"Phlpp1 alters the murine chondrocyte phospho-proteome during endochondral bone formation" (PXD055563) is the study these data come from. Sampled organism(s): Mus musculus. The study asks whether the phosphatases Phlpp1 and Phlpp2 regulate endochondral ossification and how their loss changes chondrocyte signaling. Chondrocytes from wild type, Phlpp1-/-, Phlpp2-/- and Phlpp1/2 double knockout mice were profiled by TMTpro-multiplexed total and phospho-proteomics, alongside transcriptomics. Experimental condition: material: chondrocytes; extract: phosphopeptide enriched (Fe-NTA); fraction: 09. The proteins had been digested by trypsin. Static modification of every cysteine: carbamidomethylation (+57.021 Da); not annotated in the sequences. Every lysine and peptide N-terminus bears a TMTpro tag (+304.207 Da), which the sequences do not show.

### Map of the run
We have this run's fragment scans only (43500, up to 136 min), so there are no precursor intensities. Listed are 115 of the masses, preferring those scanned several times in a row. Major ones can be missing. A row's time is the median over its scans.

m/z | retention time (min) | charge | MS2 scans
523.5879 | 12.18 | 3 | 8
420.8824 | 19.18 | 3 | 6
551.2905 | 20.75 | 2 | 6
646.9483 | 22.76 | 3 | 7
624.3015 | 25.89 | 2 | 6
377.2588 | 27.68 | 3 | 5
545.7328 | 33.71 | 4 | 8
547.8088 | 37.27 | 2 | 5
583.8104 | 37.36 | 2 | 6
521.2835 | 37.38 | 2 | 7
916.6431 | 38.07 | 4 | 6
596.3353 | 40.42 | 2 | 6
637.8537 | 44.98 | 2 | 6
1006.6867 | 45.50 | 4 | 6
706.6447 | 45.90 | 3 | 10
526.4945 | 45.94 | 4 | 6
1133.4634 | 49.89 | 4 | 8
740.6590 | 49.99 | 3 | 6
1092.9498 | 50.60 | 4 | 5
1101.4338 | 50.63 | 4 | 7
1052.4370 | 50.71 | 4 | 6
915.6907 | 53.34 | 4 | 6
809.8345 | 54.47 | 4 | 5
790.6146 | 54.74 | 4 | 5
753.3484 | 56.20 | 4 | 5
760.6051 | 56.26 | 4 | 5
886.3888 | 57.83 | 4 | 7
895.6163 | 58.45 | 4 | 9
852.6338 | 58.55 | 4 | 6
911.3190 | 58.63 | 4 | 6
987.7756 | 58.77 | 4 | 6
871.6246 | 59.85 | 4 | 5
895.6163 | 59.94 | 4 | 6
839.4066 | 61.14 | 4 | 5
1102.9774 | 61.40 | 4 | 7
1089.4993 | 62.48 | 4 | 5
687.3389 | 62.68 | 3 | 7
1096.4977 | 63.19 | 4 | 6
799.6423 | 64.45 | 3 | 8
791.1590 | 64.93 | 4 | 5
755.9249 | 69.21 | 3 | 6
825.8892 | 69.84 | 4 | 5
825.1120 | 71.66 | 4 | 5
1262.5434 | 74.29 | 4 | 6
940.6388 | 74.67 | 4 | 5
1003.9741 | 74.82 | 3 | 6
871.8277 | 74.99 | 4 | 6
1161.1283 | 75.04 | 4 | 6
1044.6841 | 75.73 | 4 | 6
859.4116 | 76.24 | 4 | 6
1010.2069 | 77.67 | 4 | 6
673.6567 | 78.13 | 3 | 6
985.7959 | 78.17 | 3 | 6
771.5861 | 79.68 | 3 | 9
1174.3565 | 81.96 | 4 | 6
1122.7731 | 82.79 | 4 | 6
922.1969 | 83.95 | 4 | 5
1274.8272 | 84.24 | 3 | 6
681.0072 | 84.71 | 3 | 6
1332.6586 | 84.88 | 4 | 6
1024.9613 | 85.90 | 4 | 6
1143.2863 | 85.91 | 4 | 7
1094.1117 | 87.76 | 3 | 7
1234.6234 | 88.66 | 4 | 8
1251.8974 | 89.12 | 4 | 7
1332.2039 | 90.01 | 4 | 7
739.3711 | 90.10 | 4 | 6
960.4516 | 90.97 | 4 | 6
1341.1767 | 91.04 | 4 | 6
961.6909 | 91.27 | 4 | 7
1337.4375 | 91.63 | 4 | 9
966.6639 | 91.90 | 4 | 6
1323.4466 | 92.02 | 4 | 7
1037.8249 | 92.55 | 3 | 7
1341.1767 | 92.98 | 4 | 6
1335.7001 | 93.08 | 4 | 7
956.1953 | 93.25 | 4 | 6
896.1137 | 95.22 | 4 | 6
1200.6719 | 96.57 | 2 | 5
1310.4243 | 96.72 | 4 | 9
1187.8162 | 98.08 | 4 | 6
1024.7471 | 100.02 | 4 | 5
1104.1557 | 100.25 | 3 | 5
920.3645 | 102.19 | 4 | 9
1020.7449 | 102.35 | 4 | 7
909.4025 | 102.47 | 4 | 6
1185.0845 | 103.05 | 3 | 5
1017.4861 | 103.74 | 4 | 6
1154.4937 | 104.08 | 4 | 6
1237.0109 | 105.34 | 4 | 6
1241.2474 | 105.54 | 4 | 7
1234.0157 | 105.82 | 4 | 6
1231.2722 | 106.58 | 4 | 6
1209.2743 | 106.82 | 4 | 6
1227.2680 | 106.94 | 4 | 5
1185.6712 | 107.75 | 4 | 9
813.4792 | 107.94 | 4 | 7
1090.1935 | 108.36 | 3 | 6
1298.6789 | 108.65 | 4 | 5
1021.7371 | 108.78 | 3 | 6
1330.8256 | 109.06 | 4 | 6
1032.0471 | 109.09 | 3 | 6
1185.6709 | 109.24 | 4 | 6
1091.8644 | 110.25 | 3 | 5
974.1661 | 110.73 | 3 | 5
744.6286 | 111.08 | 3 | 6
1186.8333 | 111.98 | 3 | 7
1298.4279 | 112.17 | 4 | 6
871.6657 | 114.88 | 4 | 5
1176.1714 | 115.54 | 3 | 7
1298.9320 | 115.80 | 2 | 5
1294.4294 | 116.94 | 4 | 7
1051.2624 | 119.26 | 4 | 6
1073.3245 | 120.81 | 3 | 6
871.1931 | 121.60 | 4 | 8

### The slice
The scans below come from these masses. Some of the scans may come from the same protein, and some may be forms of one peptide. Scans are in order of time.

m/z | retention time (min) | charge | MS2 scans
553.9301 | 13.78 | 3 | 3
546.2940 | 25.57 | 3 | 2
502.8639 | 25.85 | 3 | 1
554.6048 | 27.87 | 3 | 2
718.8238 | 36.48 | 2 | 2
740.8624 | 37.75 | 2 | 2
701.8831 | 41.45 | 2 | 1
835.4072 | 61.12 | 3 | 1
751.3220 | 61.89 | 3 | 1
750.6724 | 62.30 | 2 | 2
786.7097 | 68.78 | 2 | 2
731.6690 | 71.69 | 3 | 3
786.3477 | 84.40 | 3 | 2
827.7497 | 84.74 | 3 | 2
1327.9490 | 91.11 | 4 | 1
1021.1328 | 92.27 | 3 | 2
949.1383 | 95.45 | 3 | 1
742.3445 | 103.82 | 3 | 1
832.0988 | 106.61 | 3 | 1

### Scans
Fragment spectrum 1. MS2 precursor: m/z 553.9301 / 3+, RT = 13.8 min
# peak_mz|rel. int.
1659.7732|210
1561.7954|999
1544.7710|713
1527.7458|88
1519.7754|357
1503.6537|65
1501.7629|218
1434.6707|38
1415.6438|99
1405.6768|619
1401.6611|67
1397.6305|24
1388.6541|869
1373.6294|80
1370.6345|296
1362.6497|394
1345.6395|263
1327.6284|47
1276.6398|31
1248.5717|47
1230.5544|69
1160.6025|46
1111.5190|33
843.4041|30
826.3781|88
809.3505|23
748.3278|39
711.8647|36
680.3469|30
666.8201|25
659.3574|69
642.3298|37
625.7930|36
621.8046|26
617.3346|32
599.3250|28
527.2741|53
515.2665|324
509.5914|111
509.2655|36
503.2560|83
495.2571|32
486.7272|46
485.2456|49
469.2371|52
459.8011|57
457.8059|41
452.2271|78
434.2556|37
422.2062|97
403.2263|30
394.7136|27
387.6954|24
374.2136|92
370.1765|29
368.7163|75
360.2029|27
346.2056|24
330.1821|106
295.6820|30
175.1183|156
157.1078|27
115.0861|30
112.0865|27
Labelled peaks: [(112.0865, "imm(R-NH3)"), (157.1078, "y1-H2O"), (175.1183, "y1"), (295.6820, "b2++"), (330.1821, "y5++"), (360.2029, "b3++"), (374.2136, "y3"), (387.6954, "y6++"), (394.7136, "b4-H3PO4++"), (422.2062, "y7-H3PO4++"), (434.2556, "b1"), (452.2271, "b5-H3PO4++"), (485.2456, "y4-H2O"), (486.7272, "y8-H3PO4++"), (503.2560, "y4"), (642.3298, "y5-NH3"), (659.3574, "y5"), (843.4041, "y7-H3PO4"), (1659.7732, "parent")]
Best candidate: ERES[+79.9663]DREAQR 0.90
Protein: MKIAA3013 protein (Scaf11, Q6ZPE9)

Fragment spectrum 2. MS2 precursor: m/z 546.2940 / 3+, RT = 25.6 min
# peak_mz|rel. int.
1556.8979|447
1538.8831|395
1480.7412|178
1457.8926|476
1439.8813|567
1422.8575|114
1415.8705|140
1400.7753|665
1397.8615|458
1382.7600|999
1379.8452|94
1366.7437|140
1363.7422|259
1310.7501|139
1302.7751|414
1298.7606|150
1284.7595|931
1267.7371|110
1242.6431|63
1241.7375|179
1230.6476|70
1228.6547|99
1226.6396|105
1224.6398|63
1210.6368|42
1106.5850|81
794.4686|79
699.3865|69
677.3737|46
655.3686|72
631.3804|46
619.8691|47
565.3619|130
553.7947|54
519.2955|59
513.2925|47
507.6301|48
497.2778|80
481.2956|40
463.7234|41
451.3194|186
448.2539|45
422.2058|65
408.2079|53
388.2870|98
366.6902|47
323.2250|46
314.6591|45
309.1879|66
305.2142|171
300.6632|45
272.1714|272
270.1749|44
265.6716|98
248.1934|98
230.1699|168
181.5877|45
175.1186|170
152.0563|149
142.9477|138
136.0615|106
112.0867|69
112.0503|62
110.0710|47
Labelled peaks: [(112.0867, "imm(R-NH3)"), (265.6716, "b2-H3PO4++"), (305.2142, "tag ion"), (309.1879, "b3-H3PO4++"), (314.6591, "b2++"), (422.2058, "b4++"), (451.3194, "y1"), (463.7234, "b5-H2O++"), (565.3619, "y2"), (794.4686, "y4")]
Best candidate: RS[+79.9663]SQTQNK 0.85
Protein: Protein SET (Set, Q9EQU5)

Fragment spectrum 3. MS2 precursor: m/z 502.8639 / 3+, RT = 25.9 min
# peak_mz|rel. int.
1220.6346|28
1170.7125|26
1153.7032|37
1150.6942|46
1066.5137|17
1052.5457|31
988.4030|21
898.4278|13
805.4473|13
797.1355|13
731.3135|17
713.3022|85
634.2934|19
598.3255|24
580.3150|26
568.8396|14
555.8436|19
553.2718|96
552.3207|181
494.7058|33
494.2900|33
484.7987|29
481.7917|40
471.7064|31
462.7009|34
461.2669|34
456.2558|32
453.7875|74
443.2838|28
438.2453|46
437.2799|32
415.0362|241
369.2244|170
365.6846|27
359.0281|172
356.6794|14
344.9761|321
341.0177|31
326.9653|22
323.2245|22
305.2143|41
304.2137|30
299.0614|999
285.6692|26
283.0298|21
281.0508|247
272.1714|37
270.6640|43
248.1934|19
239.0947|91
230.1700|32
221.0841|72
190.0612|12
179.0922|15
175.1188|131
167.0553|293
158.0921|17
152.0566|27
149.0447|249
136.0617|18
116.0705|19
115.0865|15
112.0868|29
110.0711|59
Labelled peaks: [(110.0711, "imm(H)"), (112.0868, "imm(R-NH3)"), (158.0921, "y1-NH3"), (175.1188, "y1"), (272.1714, "y2"), (305.2143, "tag ion"), (369.2244, "y3"), (438.2453, "y4-H3PO4"), (461.2669, "b2-H3PO4"), (553.2718, "y5-H3PO4"), (598.3255, "b3-H3PO4"), (713.3022, "y6-H3PO4")]
Best candidate: S[+79.9663]SHCDS[+79.9663]PPR 0.45; alternatively SS[+79.9663]HCDS[+79.9663]PPR 0.40
Protein: BCL2/adenovirus E1B 19 kDa protein-interacting protein 3 (Bnip3, O55003)

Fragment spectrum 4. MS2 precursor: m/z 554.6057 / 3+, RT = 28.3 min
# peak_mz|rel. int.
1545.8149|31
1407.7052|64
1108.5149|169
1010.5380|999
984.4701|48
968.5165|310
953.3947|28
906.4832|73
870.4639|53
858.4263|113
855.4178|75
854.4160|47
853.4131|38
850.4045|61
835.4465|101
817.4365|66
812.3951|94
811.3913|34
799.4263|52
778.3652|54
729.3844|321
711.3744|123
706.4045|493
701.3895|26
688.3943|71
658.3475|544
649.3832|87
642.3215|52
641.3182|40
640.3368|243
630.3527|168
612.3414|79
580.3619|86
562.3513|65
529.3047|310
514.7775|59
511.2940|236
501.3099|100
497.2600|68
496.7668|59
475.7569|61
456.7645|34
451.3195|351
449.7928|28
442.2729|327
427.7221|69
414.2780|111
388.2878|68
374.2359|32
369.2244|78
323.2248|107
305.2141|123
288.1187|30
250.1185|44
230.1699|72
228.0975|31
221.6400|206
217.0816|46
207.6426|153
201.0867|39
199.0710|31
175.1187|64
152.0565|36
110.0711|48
Labelled peaks: [(110.0711, "imm(H)"), (199.0710, "internal SE-H2O"), (201.0867, "internal EA"), (217.0816, "internal SE"), (221.6400, "b1++"), (288.1187, "internal SEA"), (305.2141, "tag ion"), (414.2780, "a1"), (442.2729, "b1"), (451.3195, "y1"), (501.3099, "a2"), (511.2940, "b2-H2O"), (529.3047, "b2"), (562.3513, "y2-H2O"), (580.3619, "y2"), (630.3527, "a3"), (640.3368, "b3-H2O"), (649.3832, "y3-H3PO4"), (658.3475, "b3"), (701.3895, "a4"), (706.4045, "y4-H3PO4"), (711.3744, "b4-H2O"), (729.3844, "b4"), (835.4465, "y5-H3PO4"), (858.4263, "b5"), (906.4832, "y6-H3PO4"), (984.4701, "b7-H3PO4")]
Best candidate: HSEAEGS[+79.9663]EK 0.99
Protein: RNA polymerase-associated protein LEO1 (Leo1, Q5XJE5)

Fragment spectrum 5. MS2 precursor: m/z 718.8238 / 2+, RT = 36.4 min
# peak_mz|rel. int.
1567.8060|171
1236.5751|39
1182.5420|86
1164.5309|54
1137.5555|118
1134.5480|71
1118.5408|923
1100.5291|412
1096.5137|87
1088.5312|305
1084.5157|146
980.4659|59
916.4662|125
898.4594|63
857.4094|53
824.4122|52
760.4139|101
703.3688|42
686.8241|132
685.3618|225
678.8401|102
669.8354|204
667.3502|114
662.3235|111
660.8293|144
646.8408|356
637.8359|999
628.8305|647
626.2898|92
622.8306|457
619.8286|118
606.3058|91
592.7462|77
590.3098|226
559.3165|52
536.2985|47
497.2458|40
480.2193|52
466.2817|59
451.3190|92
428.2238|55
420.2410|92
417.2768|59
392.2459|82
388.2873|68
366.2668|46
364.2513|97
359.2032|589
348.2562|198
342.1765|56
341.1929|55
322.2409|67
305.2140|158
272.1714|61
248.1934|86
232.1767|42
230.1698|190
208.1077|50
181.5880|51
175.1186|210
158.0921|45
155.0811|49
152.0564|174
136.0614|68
Labelled peaks: [(158.0921, "y1-NH3"), (175.1186, "y1"), (305.2140, "tag ion"), (341.1929, "y3-H2O"), (342.1765, "y3-NH3"), (359.2032, "y3"), (364.2513, "a1"), (392.2459, "b1"), (428.2238, "y4-H3PO4"), (590.3098, "b3-CH4SO"), (669.8354, "parent-H3PO4++"), (685.3618, "y7-H3PO4"), (686.8241, "parent-CH4SO++"), (760.4139, "b5-CH4SO"), (824.4122, "b5"), (980.4659, "b7-H3PO4"), (1164.5309, "b9-H3PO4")]
Best candidate: SM[+15.9949]DLGSS[+79.9663]PSR 0.95
Protein: Partitioning defective 3 homolog (Pard3, B7ZNY3)

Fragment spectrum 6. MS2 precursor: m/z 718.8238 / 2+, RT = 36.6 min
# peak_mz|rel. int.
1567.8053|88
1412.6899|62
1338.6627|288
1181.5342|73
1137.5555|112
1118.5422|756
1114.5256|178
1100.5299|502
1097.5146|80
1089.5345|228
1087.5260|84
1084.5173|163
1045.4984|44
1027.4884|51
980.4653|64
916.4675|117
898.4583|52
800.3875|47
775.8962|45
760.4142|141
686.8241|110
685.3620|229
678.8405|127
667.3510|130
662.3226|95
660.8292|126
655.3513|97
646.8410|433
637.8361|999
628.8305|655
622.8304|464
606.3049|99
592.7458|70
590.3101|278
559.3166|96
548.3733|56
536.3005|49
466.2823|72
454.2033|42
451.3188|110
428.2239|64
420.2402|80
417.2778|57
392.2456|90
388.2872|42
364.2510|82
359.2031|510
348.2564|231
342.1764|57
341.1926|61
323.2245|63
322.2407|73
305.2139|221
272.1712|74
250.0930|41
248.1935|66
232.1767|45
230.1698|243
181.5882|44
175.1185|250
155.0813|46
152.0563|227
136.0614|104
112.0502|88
The same precursor as scan 5 and at about the same time. The peaks in common include that scan's b1, y1 and y3.
Labelled peaks: [(175.1185, "y1"), (305.2139, "tag ion"), (341.1926, "y3-H2O"), (342.1764, "y3-NH3"), (359.2031, "y3"), (364.2510, "a1"), (392.2456, "b1"), (428.2239, "y4-H3PO4"), (590.3101, "b3-CH4SO"), (685.3620, "y7-H3PO4"), (686.8241, "parent-CH4SO++"), (760.4142, "b5-CH4SO"), (800.3875, "y8-H3PO4"), (980.4653, "b7-H3PO4")]
Best candidate: SM[+15.9949]DLGSS[+79.9663]PSR 0.85
Protein: Partitioning defective 3 homolog (Pard3, B7ZNY3)

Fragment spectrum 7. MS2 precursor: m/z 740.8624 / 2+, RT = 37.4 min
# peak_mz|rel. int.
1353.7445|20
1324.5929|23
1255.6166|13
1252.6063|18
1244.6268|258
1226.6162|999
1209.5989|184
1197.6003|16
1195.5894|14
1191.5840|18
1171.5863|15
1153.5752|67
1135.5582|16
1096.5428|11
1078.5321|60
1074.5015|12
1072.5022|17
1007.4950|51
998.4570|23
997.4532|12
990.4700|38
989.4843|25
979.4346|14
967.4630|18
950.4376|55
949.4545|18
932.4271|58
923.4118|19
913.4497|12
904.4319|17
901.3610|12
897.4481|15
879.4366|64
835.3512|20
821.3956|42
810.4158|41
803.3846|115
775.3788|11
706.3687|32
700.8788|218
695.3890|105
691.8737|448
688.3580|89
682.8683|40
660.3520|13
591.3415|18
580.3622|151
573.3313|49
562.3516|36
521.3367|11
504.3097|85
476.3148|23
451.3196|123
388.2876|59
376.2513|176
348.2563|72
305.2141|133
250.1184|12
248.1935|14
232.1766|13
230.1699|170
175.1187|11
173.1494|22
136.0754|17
Labelled peaks: [(305.2141, "tag ion"), (348.2563, "a1"), (376.2513, "b1"), (451.3196, "y1"), (476.3148, "a2"), (504.3097, "b2"), (562.3516, "y2-H2O"), (573.3313, "b3-H3PO4"), (580.3622, "y2"), (688.3580, "b4-H3PO4"), (691.8737, "parent-H3PO4++"), (695.3890, "y3"), (803.3846, "b5-H3PO4"), (810.4158, "y4"), (879.4366, "y5-H3PO4"), (901.3610, "b5"), (932.4271, "b6-H3PO4"), (1007.4950, "y6-H3PO4")]
Best candidate: AQS[+79.9663]DDEK 0.99
Protein: RNA polymerase-associated protein LEO1 (Leo1, Q5XJE5)

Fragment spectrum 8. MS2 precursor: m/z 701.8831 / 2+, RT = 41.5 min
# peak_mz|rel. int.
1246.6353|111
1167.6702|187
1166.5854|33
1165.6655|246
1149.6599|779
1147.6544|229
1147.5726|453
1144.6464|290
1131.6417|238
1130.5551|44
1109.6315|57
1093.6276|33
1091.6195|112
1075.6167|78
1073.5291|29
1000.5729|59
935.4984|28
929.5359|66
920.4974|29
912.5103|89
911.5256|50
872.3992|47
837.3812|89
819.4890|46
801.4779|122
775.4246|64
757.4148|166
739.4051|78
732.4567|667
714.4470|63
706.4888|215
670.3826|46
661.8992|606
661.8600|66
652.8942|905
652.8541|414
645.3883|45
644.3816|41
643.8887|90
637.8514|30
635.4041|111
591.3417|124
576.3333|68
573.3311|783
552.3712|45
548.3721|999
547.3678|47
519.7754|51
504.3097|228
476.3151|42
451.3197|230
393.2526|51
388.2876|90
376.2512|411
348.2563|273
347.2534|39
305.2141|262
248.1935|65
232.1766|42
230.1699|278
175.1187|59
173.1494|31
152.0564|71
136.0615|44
Labelled peaks: [(305.2141, "tag ion"), (348.2563, "a1"), (376.2512, "b1"), (451.3197, "y1"), (476.3151, "a2"), (504.3097, "b2"), (548.3721, "y2"), (573.3311, "b3-H3PO4"), (635.4041, "y3"), (652.8942, "parent-H3PO4++"), (670.3826, "b4-H3PO4"), (714.4470, "y4-H2O"), (732.4567, "y4"), (757.4148, "b5-H3PO4"), (801.4779, "y5-H3PO4"), (837.3812, "b5-H2O"), (929.5359, "y6-H3PO4")]
Best candidate: AQS[+79.9663]PSPK 0.99
Protein: MKIAA3013 protein (Scaf11, Q6ZPE9)

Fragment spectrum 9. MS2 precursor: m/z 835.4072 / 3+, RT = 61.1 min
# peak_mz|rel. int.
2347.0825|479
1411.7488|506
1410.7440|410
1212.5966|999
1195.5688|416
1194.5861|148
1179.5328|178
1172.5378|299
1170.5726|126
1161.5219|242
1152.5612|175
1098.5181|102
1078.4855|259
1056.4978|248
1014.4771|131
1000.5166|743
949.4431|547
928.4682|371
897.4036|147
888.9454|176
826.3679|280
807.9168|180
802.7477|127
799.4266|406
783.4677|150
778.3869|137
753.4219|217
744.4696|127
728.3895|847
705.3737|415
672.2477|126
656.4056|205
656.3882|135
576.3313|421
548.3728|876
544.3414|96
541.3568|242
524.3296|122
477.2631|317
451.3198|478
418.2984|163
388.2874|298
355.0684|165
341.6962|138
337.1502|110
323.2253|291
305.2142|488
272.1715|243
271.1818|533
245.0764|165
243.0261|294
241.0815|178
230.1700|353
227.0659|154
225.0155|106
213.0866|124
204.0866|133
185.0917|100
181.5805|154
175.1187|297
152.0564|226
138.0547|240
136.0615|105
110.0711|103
Labelled peaks: [(175.1187, "y1"), (271.1818, "y4++"), (272.1715, "y2"), (305.2142, "tag ion"), (477.2631, "b2"), (524.3296, "y4-NH3"), (541.3568, "y4"), (576.3313, "b3"), (656.3882, "y5"), (672.2477, "internal PDSEQD"), (705.3737, "b4"), (778.3869, "y13++"), (949.4431, "b6"), (1000.5166, "y8"), (1014.4771, "y17++"), (1078.4855, "b7"), (1098.5181, "y9-NH3"), (1161.5219, "b8-H2O"), (1179.5328, "b8"), (1194.5861, "y10-H2O"), (1195.5688, "y10-NH3"), (1212.5966, "y10")]
Best candidate: GDVEEDETIPDSEQDIRPR 0.99
Protein: Transportin-1 (Tnpo1, Q8BFY9)

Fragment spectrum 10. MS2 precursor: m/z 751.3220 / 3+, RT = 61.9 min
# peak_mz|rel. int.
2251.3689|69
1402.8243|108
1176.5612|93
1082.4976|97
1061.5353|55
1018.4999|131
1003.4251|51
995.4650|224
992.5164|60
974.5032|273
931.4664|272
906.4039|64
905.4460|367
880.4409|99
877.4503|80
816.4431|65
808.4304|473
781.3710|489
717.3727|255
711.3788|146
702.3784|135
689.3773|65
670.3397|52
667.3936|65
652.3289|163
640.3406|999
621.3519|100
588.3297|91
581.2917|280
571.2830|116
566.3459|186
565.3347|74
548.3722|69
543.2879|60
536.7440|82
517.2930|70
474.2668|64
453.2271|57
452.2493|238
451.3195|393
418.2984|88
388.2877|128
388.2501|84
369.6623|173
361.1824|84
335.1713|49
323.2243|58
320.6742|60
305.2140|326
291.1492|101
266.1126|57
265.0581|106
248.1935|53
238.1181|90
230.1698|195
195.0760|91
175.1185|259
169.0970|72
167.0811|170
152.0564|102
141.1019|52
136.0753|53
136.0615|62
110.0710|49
Labelled peaks: [(141.1019, "internal PA-CO"), (169.0970, "internal PA"), (175.1185, "y1"), (265.0581, "internal PS[+79.9663]"), (305.2140, "tag ion"), (320.6742, "y6-H3PO4++"), (361.1824, "y3"), (369.6623, "y6++"), (452.2493, "b1"), (474.2668, "y4"), (517.2930, "b2-CH4SO"), (536.7440, "y10-H3PO4++"), (543.2879, "y5-H3PO4"), (581.2917, "b2"), (588.3297, "b3-CH4SO"), (640.3406, "y6-H3PO4"), (652.3289, "b3"), (711.3788, "y7-H3PO4"), (717.3727, "b4-CH4SO"), (781.3710, "b4"), (808.4304, "y8-H3PO4"), (816.4431, "b5-CH4SO"), (880.4409, "b5"), (906.4039, "y8"), (931.4664, "b6-CH4SO"), (995.4650, "b6"), (1018.4999, "b7-CH4SO"), (1082.4976, "b7")]
Best candidate: M[+15.9949]EAEVDSPS[+79.9663]PAPS[+79.9663]LGER 0.90; alternatively M[+15.9949]EAEVDS[+79.9663]PSPAPS[+79.9663]LGER 0.10
Protein: Chromodomain helicase DNA binding protein 3 (Chd3, B1AR17)

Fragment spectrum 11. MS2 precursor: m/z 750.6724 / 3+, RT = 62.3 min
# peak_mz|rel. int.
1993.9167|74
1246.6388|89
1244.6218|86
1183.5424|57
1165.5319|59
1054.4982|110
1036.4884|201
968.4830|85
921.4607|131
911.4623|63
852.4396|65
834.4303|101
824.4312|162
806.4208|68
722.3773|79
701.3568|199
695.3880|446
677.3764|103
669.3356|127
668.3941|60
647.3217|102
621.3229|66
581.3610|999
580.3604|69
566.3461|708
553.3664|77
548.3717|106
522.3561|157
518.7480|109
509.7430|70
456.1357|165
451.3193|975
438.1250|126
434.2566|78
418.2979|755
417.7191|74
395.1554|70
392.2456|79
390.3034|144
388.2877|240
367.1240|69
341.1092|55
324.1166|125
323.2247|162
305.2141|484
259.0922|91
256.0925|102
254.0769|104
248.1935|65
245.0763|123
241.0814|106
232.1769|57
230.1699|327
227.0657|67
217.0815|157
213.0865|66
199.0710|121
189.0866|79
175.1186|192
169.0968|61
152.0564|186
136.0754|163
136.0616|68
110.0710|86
Labelled peaks: [(136.0754, "imm(Y)"), (189.0866, "internal SE-CO"), (199.0710, "internal SE-H2O"), (217.0815, "internal SE"), (227.0657, "internal DE-H2O"), (241.0814, "internal EE-H2O"), (245.0763, "internal DE"), (259.0922, "internal EE"), (305.2141, "tag ion"), (390.3034, "a1"), (418.2979, "b1"), (451.3193, "y1"), (553.3664, "a2"), (566.3461, "y2"), (581.3610, "b2"), (668.3941, "b3"), (677.3764, "y3-H2O"), (695.3880, "y3"), (806.4208, "y4-H2O"), (824.4312, "y4"), (852.4396, "b5-H3PO4"), (911.4623, "y5"), (968.4830, "y6"), (1054.4982, "b7-H3PO4"), (1183.5424, "b8-H3PO4")]
Best candidate: IYSS[+79.9663]DSDEGSEEDK picked at isotope +1 0.75; alternatively IYSSDS[+79.9663]DEGSEEDK picked at isotope +1 0.20
Protein: RNA polymerase-associated protein LEO1 (Leo1, Q5XJE5)

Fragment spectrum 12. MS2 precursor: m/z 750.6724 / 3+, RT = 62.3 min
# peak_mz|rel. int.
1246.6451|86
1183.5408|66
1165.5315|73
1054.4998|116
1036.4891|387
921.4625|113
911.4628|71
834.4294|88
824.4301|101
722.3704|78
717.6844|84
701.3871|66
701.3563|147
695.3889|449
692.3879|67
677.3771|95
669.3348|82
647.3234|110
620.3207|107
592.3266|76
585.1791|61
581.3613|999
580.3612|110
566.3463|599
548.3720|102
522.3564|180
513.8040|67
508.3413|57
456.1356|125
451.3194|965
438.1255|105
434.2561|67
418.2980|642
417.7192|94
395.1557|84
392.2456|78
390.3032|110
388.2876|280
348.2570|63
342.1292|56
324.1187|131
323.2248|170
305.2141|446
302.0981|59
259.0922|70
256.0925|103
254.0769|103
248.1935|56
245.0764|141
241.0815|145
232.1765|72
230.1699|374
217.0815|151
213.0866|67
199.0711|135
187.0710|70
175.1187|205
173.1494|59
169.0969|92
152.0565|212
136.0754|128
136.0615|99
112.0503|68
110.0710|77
Labelled peaks: [(136.0754, "imm(Y)"), (187.0710, "internal EG"), (199.0711, "internal SE-H2O"), (217.0815, "internal SE"), (241.0815, "internal EE-H2O"), (245.0764, "internal DE"), (259.0922, "internal EE"), (302.0981, "internal DEG"), (305.2141, "tag ion"), (390.3032, "a1"), (418.2980, "b1"), (451.3194, "y1"), (566.3463, "y2"), (581.3613, "b2"), (677.3771, "y3-H2O"), (695.3889, "y3"), (717.6844, "parent-H3PO4+++"), (824.4301, "y4"), (911.4628, "y5"), (1054.4998, "b7-H3PO4"), (1183.5408, "b8-H3PO4")]
Best candidate: IYSS[+79.9663]DSDEGSEEDK picked at isotope +1 0.50; alternatively IYS[+79.9663]SDSDEGSEEDK picked at isotope +1 0.25; alternatively IYSSDS[+79.9663]DEGSEEDK picked at isotope +1 0.20
Protein: RNA polymerase-associated protein LEO1 (Leo1, Q5XJE5)

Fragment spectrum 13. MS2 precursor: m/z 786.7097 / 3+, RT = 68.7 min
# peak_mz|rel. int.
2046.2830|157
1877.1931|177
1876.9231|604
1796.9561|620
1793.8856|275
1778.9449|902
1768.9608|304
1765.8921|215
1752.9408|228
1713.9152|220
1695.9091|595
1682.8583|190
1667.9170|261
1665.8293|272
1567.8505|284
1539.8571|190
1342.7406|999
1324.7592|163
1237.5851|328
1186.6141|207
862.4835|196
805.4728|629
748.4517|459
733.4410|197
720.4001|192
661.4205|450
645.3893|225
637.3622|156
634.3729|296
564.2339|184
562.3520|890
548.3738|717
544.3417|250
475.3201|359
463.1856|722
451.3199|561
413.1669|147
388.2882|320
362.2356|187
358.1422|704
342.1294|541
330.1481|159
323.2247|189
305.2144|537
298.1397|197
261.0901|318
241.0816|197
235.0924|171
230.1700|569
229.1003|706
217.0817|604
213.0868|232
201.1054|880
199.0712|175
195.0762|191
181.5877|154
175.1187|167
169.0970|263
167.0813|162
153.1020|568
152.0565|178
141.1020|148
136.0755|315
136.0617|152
Labelled peaks: [(305.2144, "tag ion"), (451.3199, "y1"), (548.3738, "y2"), (634.3729, "b3"), (733.4410, "b4"), (862.4835, "b5")]
Best candidate: ETVVESQSSQS[+79.9663]PS[+79.9663]PK 0.30; alternatively ETVVES[+79.9663]QSSQS[+79.9663]PSPK 0.15; alternatively ETVVES[+79.9663]QSSQSPS[+79.9663]PK 0.15; alternatively ETVVESQSS[+79.9663]QSPS[+79.9663]PK 0.05
Protein: MKIAA3013 protein (Scaf11, Q6ZPE9), if the peptide is right

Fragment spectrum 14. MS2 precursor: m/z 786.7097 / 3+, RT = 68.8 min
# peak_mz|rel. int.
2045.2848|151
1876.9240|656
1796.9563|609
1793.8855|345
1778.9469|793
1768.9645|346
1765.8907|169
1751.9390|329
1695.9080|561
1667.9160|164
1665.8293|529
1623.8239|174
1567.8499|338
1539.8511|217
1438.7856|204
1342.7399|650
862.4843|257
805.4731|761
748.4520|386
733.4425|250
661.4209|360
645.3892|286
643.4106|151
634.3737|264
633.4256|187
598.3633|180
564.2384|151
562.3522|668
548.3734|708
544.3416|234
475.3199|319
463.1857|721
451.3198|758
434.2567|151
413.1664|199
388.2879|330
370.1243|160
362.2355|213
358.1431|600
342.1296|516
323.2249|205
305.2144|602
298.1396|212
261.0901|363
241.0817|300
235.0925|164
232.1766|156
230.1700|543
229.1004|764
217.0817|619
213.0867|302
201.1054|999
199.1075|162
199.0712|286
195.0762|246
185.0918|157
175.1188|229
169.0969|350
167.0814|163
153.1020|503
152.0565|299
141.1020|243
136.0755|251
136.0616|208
Labelled peaks: [(305.2144, "tag ion"), (434.2567, "b1"), (451.3198, "y1"), (548.3734, "y2"), (634.3737, "b3"), (733.4425, "b4"), (862.4843, "b5")]
Best candidate: ETVVESQSSQS[+79.9663]PS[+79.9663]PK 0.30; alternatively ETVVES[+79.9663]QSSQS[+79.9663]PSPK 0.15; alternatively ETVVES[+79.9663]QSSQSPS[+79.9663]PK 0.15; alternatively ETVVESQSS[+79.9663]QSPS[+79.9663]PK 0.05
Protein: MKIAA3013 protein (Scaf11, Q6ZPE9), if the peptide is right

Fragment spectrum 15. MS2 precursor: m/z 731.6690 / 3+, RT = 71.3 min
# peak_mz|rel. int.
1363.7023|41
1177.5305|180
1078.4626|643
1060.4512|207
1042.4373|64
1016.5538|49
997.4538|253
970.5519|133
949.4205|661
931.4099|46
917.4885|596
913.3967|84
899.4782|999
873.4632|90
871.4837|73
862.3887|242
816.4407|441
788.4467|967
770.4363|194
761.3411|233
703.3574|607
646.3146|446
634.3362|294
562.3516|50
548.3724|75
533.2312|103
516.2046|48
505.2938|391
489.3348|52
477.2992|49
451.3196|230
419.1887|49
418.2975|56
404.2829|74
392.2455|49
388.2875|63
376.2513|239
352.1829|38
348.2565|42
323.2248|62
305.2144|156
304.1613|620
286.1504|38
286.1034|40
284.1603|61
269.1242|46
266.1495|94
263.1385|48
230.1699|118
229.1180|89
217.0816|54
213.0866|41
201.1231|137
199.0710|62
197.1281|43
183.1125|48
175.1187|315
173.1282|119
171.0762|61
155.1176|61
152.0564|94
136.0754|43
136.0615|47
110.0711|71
Labelled peaks: [(173.1282, "internal TV-CO"), (175.1187, "y1"), (183.1125, "internal TV-H2O"), (199.0710, "internal ES-H2O"), (201.1231, "internal TV"), (217.0816, "internal ES"), (229.1180, "internal VE"), (286.1504, "y2-H2O"), (304.1613, "y2"), (305.2144, "tag ion"), (348.2565, "a1"), (376.2513, "b1"), (419.1887, "y3"), (477.2992, "a2"), (505.2938, "b2"), (516.2046, "y4-NH3"), (533.2312, "y4"), (634.3362, "b3"), (646.3146, "y5"), (703.3574, "b4-H3PO4"), (761.3411, "y6"), (816.4407, "b5-H3PO4"), (862.3887, "y7"), (917.4885, "b6-H3PO4"), (931.4099, "y8-H2O"), (949.4205, "y8"), (997.4538, "b6-H2O"), (1016.5538, "b7-H3PO4"), (1060.4512, "y9-H2O"), (1078.4626, "y9"), (1177.5305, "y10")]
Best candidate: AEES[+79.9663]LTVESTDLNDER picked at isotope +1 0.99
Protein: MKIAA3013 protein (Scaf11, Q6ZPE9)

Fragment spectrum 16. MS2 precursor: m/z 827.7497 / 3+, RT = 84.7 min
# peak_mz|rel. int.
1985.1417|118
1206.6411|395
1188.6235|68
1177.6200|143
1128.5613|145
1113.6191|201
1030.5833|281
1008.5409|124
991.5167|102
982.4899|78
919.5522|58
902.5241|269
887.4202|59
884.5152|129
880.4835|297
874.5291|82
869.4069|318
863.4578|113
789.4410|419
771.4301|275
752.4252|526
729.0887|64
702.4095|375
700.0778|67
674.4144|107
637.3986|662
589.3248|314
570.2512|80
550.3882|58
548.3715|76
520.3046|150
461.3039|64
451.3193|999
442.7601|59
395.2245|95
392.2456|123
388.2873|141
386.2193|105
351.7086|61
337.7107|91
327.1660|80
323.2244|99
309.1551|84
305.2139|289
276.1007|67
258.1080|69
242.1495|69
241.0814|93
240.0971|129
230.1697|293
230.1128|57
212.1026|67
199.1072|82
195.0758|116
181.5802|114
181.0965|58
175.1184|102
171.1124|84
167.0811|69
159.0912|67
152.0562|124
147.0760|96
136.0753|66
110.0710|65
Labelled peaks: [(159.0912, "imm(W)"), (171.1124, "internal PT-CO"), (181.0965, "internal PT-H2O"), (199.1072, "internal PT"), (212.1026, "internal TQ-H2O"), (230.1128, "internal TQ"), (242.1495, "internal LQ"), (276.1007, "internal QM[+15.9949]"), (305.2139, "tag ion"), (309.1551, "internal PTQ-H2O"), (327.1660, "internal PTQ"), (392.2456, "b1"), (451.3193, "y1"), (520.3046, "b2"), (570.2512, "internal PTQQD"), (589.3248, "b3-H3PO4"), (637.3986, "y2"), (702.4095, "b4-H3PO4"), (752.4252, "y3"), (789.4410, "b5-H3PO4"), (863.4578, "y4-NH3"), (869.4069, "b5-H2O"), (880.4835, "y4"), (887.4202, "b5"), (902.5241, "b6-H3PO4"), (982.4899, "b6-H2O"), (991.5167, "y5-NH3"), (1008.5409, "y5"), (1030.5833, "b7-H3PO4"), (1128.5613, "b7"), (1177.6200, "b8-H3PO4"), (1188.6235, "y7-H2O"), (1206.6411, "y7")]
Best candidate: SQS[+79.9663]LSLQM[+15.9949]PTQQDWK 0.99
Protein: AMP deaminase 3 (Ampd3, O08739)

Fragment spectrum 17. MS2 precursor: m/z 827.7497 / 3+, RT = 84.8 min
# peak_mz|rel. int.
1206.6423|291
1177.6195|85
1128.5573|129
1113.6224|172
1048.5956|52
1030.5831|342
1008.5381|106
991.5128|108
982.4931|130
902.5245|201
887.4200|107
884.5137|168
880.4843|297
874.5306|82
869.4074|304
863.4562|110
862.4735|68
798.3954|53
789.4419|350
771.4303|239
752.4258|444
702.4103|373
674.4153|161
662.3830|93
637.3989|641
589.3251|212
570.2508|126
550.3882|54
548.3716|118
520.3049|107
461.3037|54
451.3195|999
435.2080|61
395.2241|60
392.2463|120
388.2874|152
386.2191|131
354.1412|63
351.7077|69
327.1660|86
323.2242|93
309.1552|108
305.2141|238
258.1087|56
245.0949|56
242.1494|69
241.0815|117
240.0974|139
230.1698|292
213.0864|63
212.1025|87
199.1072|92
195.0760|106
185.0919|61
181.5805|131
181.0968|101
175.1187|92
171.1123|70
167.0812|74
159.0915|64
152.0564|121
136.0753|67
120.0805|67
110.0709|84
The same precursor as scan 16 and at about the same time. Shared peaks include scan 16's b5, b7, y1, y2, y3, y4, y5 and y7.
Labelled peaks: [(159.0915, "imm(W)"), (171.1123, "internal PT-CO"), (181.0968, "internal PT-H2O"), (199.1072, "internal PT"), (242.1494, "internal LQ"), (245.0949, "internal M[+15.9949]P"), (305.2141, "tag ion"), (309.1552, "internal PTQ-H2O"), (327.1660, "internal PTQ"), (392.2463, "b1"), (451.3195, "y1"), (520.3049, "b2"), (570.2508, "internal PTQQD"), (589.3251, "b3-H3PO4"), (637.3989, "y2"), (702.4103, "b4-H3PO4"), (752.4258, "y3"), (789.4419, "b5-H3PO4"), (862.4735, "y4-H2O"), (863.4562, "y4-NH3"), (869.4074, "b5-H2O"), (880.4843, "y4"), (887.4200, "b5"), (902.5245, "b6-H3PO4"), (982.4931, "b6-H2O"), (991.5128, "y5-NH3"), (1008.5381, "y5"), (1030.5831, "b7-H3PO4"), (1128.5573, "b7"), (1177.6195, "b8-H3PO4"), (1206.6423, "y7")]
Best candidate: SQS[+79.9663]LSLQM[+15.9949]PTQQDWK 0.99
Protein: AMP deaminase 3 (Ampd3, O08739)

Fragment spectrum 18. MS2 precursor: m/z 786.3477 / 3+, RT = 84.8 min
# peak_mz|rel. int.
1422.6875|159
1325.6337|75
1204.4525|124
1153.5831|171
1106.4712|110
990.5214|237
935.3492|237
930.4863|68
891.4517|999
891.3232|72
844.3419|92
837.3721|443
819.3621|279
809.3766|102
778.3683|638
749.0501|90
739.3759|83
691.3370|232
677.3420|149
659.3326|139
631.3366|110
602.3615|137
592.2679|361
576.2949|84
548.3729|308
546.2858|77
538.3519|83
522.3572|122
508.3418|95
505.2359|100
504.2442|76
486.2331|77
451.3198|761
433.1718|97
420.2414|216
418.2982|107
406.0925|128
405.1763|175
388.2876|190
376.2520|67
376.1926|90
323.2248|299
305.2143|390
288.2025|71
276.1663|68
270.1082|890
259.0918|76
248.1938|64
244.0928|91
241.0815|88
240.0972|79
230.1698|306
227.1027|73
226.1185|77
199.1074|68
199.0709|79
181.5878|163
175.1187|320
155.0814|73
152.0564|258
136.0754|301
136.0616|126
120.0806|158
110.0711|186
Labelled peaks: [(136.0754, "imm(Y)"), (155.0814, "internal PG"), (175.1187, "y1"), (244.0928, "internal EN"), (270.1082, "internal PGD"), (305.2143, "tag ion"), (376.1926, "y3"), (420.2414, "b1"), (433.1718, "internal PGDY"), (505.2359, "y4"), (576.2949, "b3-H3PO4"), (592.2679, "y5"), (677.3420, "b4-H3PO4"), (691.3370, "y6"), (778.3683, "y7"), (837.3721, "b5-H3PO4"), (891.4517, "y8"), (935.3492, "b5"), (990.5214, "y9"), (1106.4712, "b8-H3PO4"), (1153.5831, "y10"), (1204.4525, "b8"), (1325.6337, "y12"), (1422.6875, "y13")]
Best candidate: DSS[+79.9663]TCPGDYVLSVSENSR 0.50; alternatively DS[+79.9663]STCPGDYVLSVSENSR 0.35; alternatively DSST[+79.9663]CPGDYVLSVSENSR 0.10
Protein: Crk-like protein (Crkl, P47941)

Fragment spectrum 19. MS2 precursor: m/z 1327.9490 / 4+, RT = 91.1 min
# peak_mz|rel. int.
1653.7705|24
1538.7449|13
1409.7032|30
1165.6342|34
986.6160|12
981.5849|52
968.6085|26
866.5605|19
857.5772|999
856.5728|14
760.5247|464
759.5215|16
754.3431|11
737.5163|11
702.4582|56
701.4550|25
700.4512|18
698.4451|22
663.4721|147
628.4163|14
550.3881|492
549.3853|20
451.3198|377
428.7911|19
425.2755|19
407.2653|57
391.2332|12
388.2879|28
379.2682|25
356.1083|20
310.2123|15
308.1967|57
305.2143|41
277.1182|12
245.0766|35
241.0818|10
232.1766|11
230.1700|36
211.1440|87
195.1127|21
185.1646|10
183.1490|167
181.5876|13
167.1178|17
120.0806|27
Labelled peaks: none made
Best candidate: not identified

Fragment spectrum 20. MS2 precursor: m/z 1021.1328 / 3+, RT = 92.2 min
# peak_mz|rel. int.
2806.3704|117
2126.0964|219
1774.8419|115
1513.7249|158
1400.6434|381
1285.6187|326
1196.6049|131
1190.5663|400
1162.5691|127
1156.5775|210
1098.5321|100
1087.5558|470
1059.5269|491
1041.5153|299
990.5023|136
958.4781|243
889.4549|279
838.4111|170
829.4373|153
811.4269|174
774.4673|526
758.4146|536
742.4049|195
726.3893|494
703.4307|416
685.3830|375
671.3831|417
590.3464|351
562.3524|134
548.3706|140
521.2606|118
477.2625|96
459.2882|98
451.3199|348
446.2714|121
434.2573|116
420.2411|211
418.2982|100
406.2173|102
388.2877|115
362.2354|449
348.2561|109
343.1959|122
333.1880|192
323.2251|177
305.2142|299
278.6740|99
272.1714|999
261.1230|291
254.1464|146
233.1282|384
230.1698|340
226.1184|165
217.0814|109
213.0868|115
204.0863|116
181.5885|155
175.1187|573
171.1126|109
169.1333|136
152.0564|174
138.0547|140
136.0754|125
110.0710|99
Labelled peaks: [(136.0754, "imm(Y)"), (175.1187, "y1"), (217.0814, "internal SE"), (226.1184, "internal PQ"), (233.1282, "internal PY-CO"), (261.1230, "internal PY"), (305.2142, "tag ion"), (333.1880, "y3"), (362.2354, "b1"), (446.2714, "y4"), (459.2882, "b2"), (671.3831, "y6"), (685.3830, "b4"), (742.4049, "b5"), (758.4146, "y7"), (811.4269, "b6-H2O"), (829.4373, "b6"), (889.4549, "y8"), (958.4781, "b7"), (990.5023, "y9"), (1041.5153, "b8-H2O"), (1059.5269, "b8"), (1087.5558, "y10"), (1156.5775, "y11-H3PO4"), (1162.5691, "a9"), (1190.5663, "b9"), (1285.6187, "y12-H3PO4"), (1400.6434, "y13-H3PO4"), (1513.7249, "y14-H3PO4")]
Best candidate: GPPEGSETMPYIDES[+79.9663]PTMSPQLSAR 0.99
Protein: Active breakpoint cluster region-related protein (Abr, Q5SSL4)

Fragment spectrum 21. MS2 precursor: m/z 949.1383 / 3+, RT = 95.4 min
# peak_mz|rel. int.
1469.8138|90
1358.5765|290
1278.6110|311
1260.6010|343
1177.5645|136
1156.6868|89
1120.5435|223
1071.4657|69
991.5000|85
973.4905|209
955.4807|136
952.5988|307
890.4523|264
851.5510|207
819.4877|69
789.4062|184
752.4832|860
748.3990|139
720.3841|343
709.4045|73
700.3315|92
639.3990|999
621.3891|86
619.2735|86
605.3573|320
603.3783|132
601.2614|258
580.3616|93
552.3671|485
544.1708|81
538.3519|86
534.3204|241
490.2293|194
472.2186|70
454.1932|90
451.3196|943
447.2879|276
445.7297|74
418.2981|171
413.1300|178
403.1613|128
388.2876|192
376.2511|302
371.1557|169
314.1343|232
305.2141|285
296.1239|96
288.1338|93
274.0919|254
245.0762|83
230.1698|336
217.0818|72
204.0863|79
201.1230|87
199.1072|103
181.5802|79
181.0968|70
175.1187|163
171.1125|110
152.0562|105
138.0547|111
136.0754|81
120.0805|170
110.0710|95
Labelled peaks: [(120.0805, "imm(F)"), (171.1125, "internal TP-CO"), (181.0968, "internal TP-H2O"), (199.1072, "internal TP"), (201.1230, "internal TV"), (217.0818, "internal TD"), (296.1239, "internal PTD-H2O"), (305.2141, "tag ion"), (314.1343, "internal PTD"), (371.1557, "internal PTDG"), (376.2511, "b1"), (447.2879, "b2"), (451.3196, "y1"), (534.3204, "b3"), (552.3671, "y2"), (605.3573, "b4"), (619.2735, "internal PTDGFT"), (621.3891, "y3-H2O"), (639.3990, "y3"), (720.3841, "b5"), (752.4832, "y4"), (789.4062, "b6-H3PO4"), (851.5510, "y5"), (890.4523, "b7-H3PO4"), (952.5988, "y6"), (991.5000, "b8-H3PO4"), (1071.4657, "b8-H2O"), (1120.5435, "b9-H3PO4"), (1156.6868, "y8"), (1177.5645, "b10-H3PO4"), (1278.6110, "b11-H3PO4"), (1358.5765, "b11-H2O"), (1469.8138, "y11")]
Best candidate: AASADS[+79.9663]TTEGTPTDGFTVLSTK 0.90; alternatively AASADST[+79.9663]TEGTPTDGFTVLSTK 0.05
Protein: Core histone macro-H2A.1 (Macroh2a1, Q9QZQ8)

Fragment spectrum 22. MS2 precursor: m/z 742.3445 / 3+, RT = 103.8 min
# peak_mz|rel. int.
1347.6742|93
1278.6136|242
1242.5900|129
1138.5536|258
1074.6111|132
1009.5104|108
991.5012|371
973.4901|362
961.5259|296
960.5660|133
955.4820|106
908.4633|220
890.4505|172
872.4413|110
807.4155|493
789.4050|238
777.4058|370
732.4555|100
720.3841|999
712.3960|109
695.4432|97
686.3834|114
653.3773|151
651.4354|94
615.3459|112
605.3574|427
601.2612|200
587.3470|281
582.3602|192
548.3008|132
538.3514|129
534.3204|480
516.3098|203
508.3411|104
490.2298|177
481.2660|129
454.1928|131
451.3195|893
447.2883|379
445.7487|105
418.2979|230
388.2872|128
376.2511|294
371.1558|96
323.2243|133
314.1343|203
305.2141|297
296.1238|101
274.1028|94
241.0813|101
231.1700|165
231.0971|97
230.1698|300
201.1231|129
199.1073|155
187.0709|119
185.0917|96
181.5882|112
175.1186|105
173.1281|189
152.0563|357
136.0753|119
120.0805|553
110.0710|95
Compared with scan 21, this peptide measures about 620.38 Da lighter. The peaks in common include that scan's b1, b2, b3, b4 and b5. Shifted by that mass: scan 21's y5 to 231.1700 (y2 here).
Labelled peaks: [(120.0805, "imm(F)"), (173.1281, "internal TV-CO"), (187.0709, "internal AD"), (199.1073, "internal PT"), (201.1231, "internal TV"), (231.0971, "internal TE"), (231.1700, "y2"), (274.1028, "internal SAD"), (296.1238, "internal PTD-H2O"), (305.2141, "tag ion"), (314.1343, "internal PTD"), (371.1558, "internal PTDG"), (376.2511, "b1"), (447.2883, "b2"), (516.3098, "b3-H2O"), (534.3204, "b3"), (587.3470, "b4-H2O"), (605.3574, "b4"), (720.3841, "b5"), (789.4050, "b6-H2O"), (807.4155, "b6"), (890.4505, "b7-H2O"), (908.4633, "b7"), (991.5012, "b8-H2O"), (1009.5104, "b8"), (1138.5536, "b9"), (1278.6136, "b11-H3PO4")]
Best candidate: AASADSTTEGT[+79.9663]PTDGFTVL 0.85; alternatively AASADSTTEGTPT[+79.9663]DGFTVL 0.10
Protein: Core histone macro-H2A.1 (Macroh2a1, Q9QZQ8)

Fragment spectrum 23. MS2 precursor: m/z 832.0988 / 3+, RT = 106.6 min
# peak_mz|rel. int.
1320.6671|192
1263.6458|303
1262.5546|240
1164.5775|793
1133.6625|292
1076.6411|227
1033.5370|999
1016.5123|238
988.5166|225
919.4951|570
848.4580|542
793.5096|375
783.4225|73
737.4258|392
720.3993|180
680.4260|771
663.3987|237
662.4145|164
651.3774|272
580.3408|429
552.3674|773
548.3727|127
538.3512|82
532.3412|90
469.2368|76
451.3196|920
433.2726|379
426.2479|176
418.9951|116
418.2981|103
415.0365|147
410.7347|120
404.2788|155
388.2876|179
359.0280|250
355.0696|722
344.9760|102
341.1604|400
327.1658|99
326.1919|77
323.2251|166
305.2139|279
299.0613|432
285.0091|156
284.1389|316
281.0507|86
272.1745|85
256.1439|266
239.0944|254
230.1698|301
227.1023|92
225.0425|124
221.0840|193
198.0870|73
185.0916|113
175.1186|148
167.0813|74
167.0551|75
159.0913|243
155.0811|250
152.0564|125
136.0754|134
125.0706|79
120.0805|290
Labelled peaks: [(120.0805, "imm(F)"), (155.0811, "internal GP"), (159.0913, "imm(W)"), (256.1439, "internal PW-CO"), (284.1389, "internal PW"), (305.2139, "tag ion"), (341.1604, "internal GPW"), (433.2726, "b1"), (451.3196, "y1"), (552.3674, "y2"), (580.3408, "b2"), (651.3774, "b3"), (662.4145, "y3-H2O"), (663.3987, "y3-NH3"), (680.4260, "y3"), (720.3993, "b4-H3PO4"), (793.5096, "y4"), (848.4580, "b5-H3PO4"), (919.4951, "b6-H3PO4"), (1033.5370, "b7-H3PO4"), (1076.6411, "y6"), (1133.6625, "y7"), (1164.5775, "b8-H3PO4"), (1262.5546, "b8"), (1263.6458, "b9-H3PO4"), (1320.6671, "b10-H3PO4")]
Best candidate: QFAS[+79.9663]QANMVGPWIQTK 0.99
Protein: Alpha-actinin-4 (Actn4, P57780)

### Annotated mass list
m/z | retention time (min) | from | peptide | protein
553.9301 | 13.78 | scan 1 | ERES[+79.9663]DREAQR | Scaf11
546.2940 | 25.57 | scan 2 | RS[+79.9663]SQTQNK | Set
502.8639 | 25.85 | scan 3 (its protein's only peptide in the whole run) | S[+79.9663]SHCDS[+79.9663]PPR (site uncertain) | Bnip3 (rests on one peptide)
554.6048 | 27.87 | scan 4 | HSEAEGS[+79.9663]EK | Leo1
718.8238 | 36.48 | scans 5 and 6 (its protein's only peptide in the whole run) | SM[+15.9949]DLGSS[+79.9663]PSR | Pard3 (rests on one peptide)
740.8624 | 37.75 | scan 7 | AQS[+79.9663]DDEK | Leo1
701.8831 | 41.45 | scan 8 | AQS[+79.9663]PSPK | Scaf11
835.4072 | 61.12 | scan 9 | GDVEEDETIPDSEQDIRPR | Tnpo1
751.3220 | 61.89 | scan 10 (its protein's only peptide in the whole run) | M[+15.9949]EAEVDSPS[+79.9663]PAPS[+79.9663]LGER (site uncertain) | Chd3 (rests on one peptide)
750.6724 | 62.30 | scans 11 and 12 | IYSS[+79.9663]DSDEGSEEDK picked at isotope +1 (site uncertain) | Leo1
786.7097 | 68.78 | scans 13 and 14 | ETVVESQSSQS[+79.9663]PS[+79.9663]PK (only a guess) | Scaf11, if the peptide is right
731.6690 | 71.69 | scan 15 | AEES[+79.9663]LTVESTDLNDER picked at isotope +1 | Scaf11
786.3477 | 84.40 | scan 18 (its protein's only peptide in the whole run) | DSS[+79.9663]TCPGDYVLSVSENSR (site uncertain) | Crkl (rests on one peptide)
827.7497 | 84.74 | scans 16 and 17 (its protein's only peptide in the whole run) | SQS[+79.9663]LSLQM[+15.9949]PTQQDWK | Ampd3 (rests on one peptide)
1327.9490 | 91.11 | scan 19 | no label | -
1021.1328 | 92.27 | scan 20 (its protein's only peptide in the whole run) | GPPEGSETMPYIDES[+79.9663]PTMSPQLSAR | Abr (rests on one peptide)
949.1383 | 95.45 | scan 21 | AASADS[+79.9663]TTEGTPTDGFTVLSTK (site uncertain) | Macroh2a1
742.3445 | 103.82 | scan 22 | AASADSTTEGT[+79.9663]PTDGFTVL (site uncertain) | Macroh2a1
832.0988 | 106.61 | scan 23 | QFAS[+79.9663]QANMVGPWIQTK | Actn4

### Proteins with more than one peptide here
- Scans 1, 8 and 15: 3 peptides of MKIAA3013 protein (Scaf11, Q6ZPE9). These scans cover residues 596-611, 866-872 and 963-972 of its 1461 residues. Scans 13 and 14 may belong here too.
- Scans 4, 7, 11 and 12: 3 peptides of RNA polymerase-associated protein LEO1 (Leo1, Q5XJE5). These scans cover residues 129-144 and 606-619 of its 667 residues.
- Scans 21 and 22: 2 peptides of Core histone macro-H2A.1 (Macroh2a1, Q9QZQ8). These scans cover residues 168-189 of its 369 residues.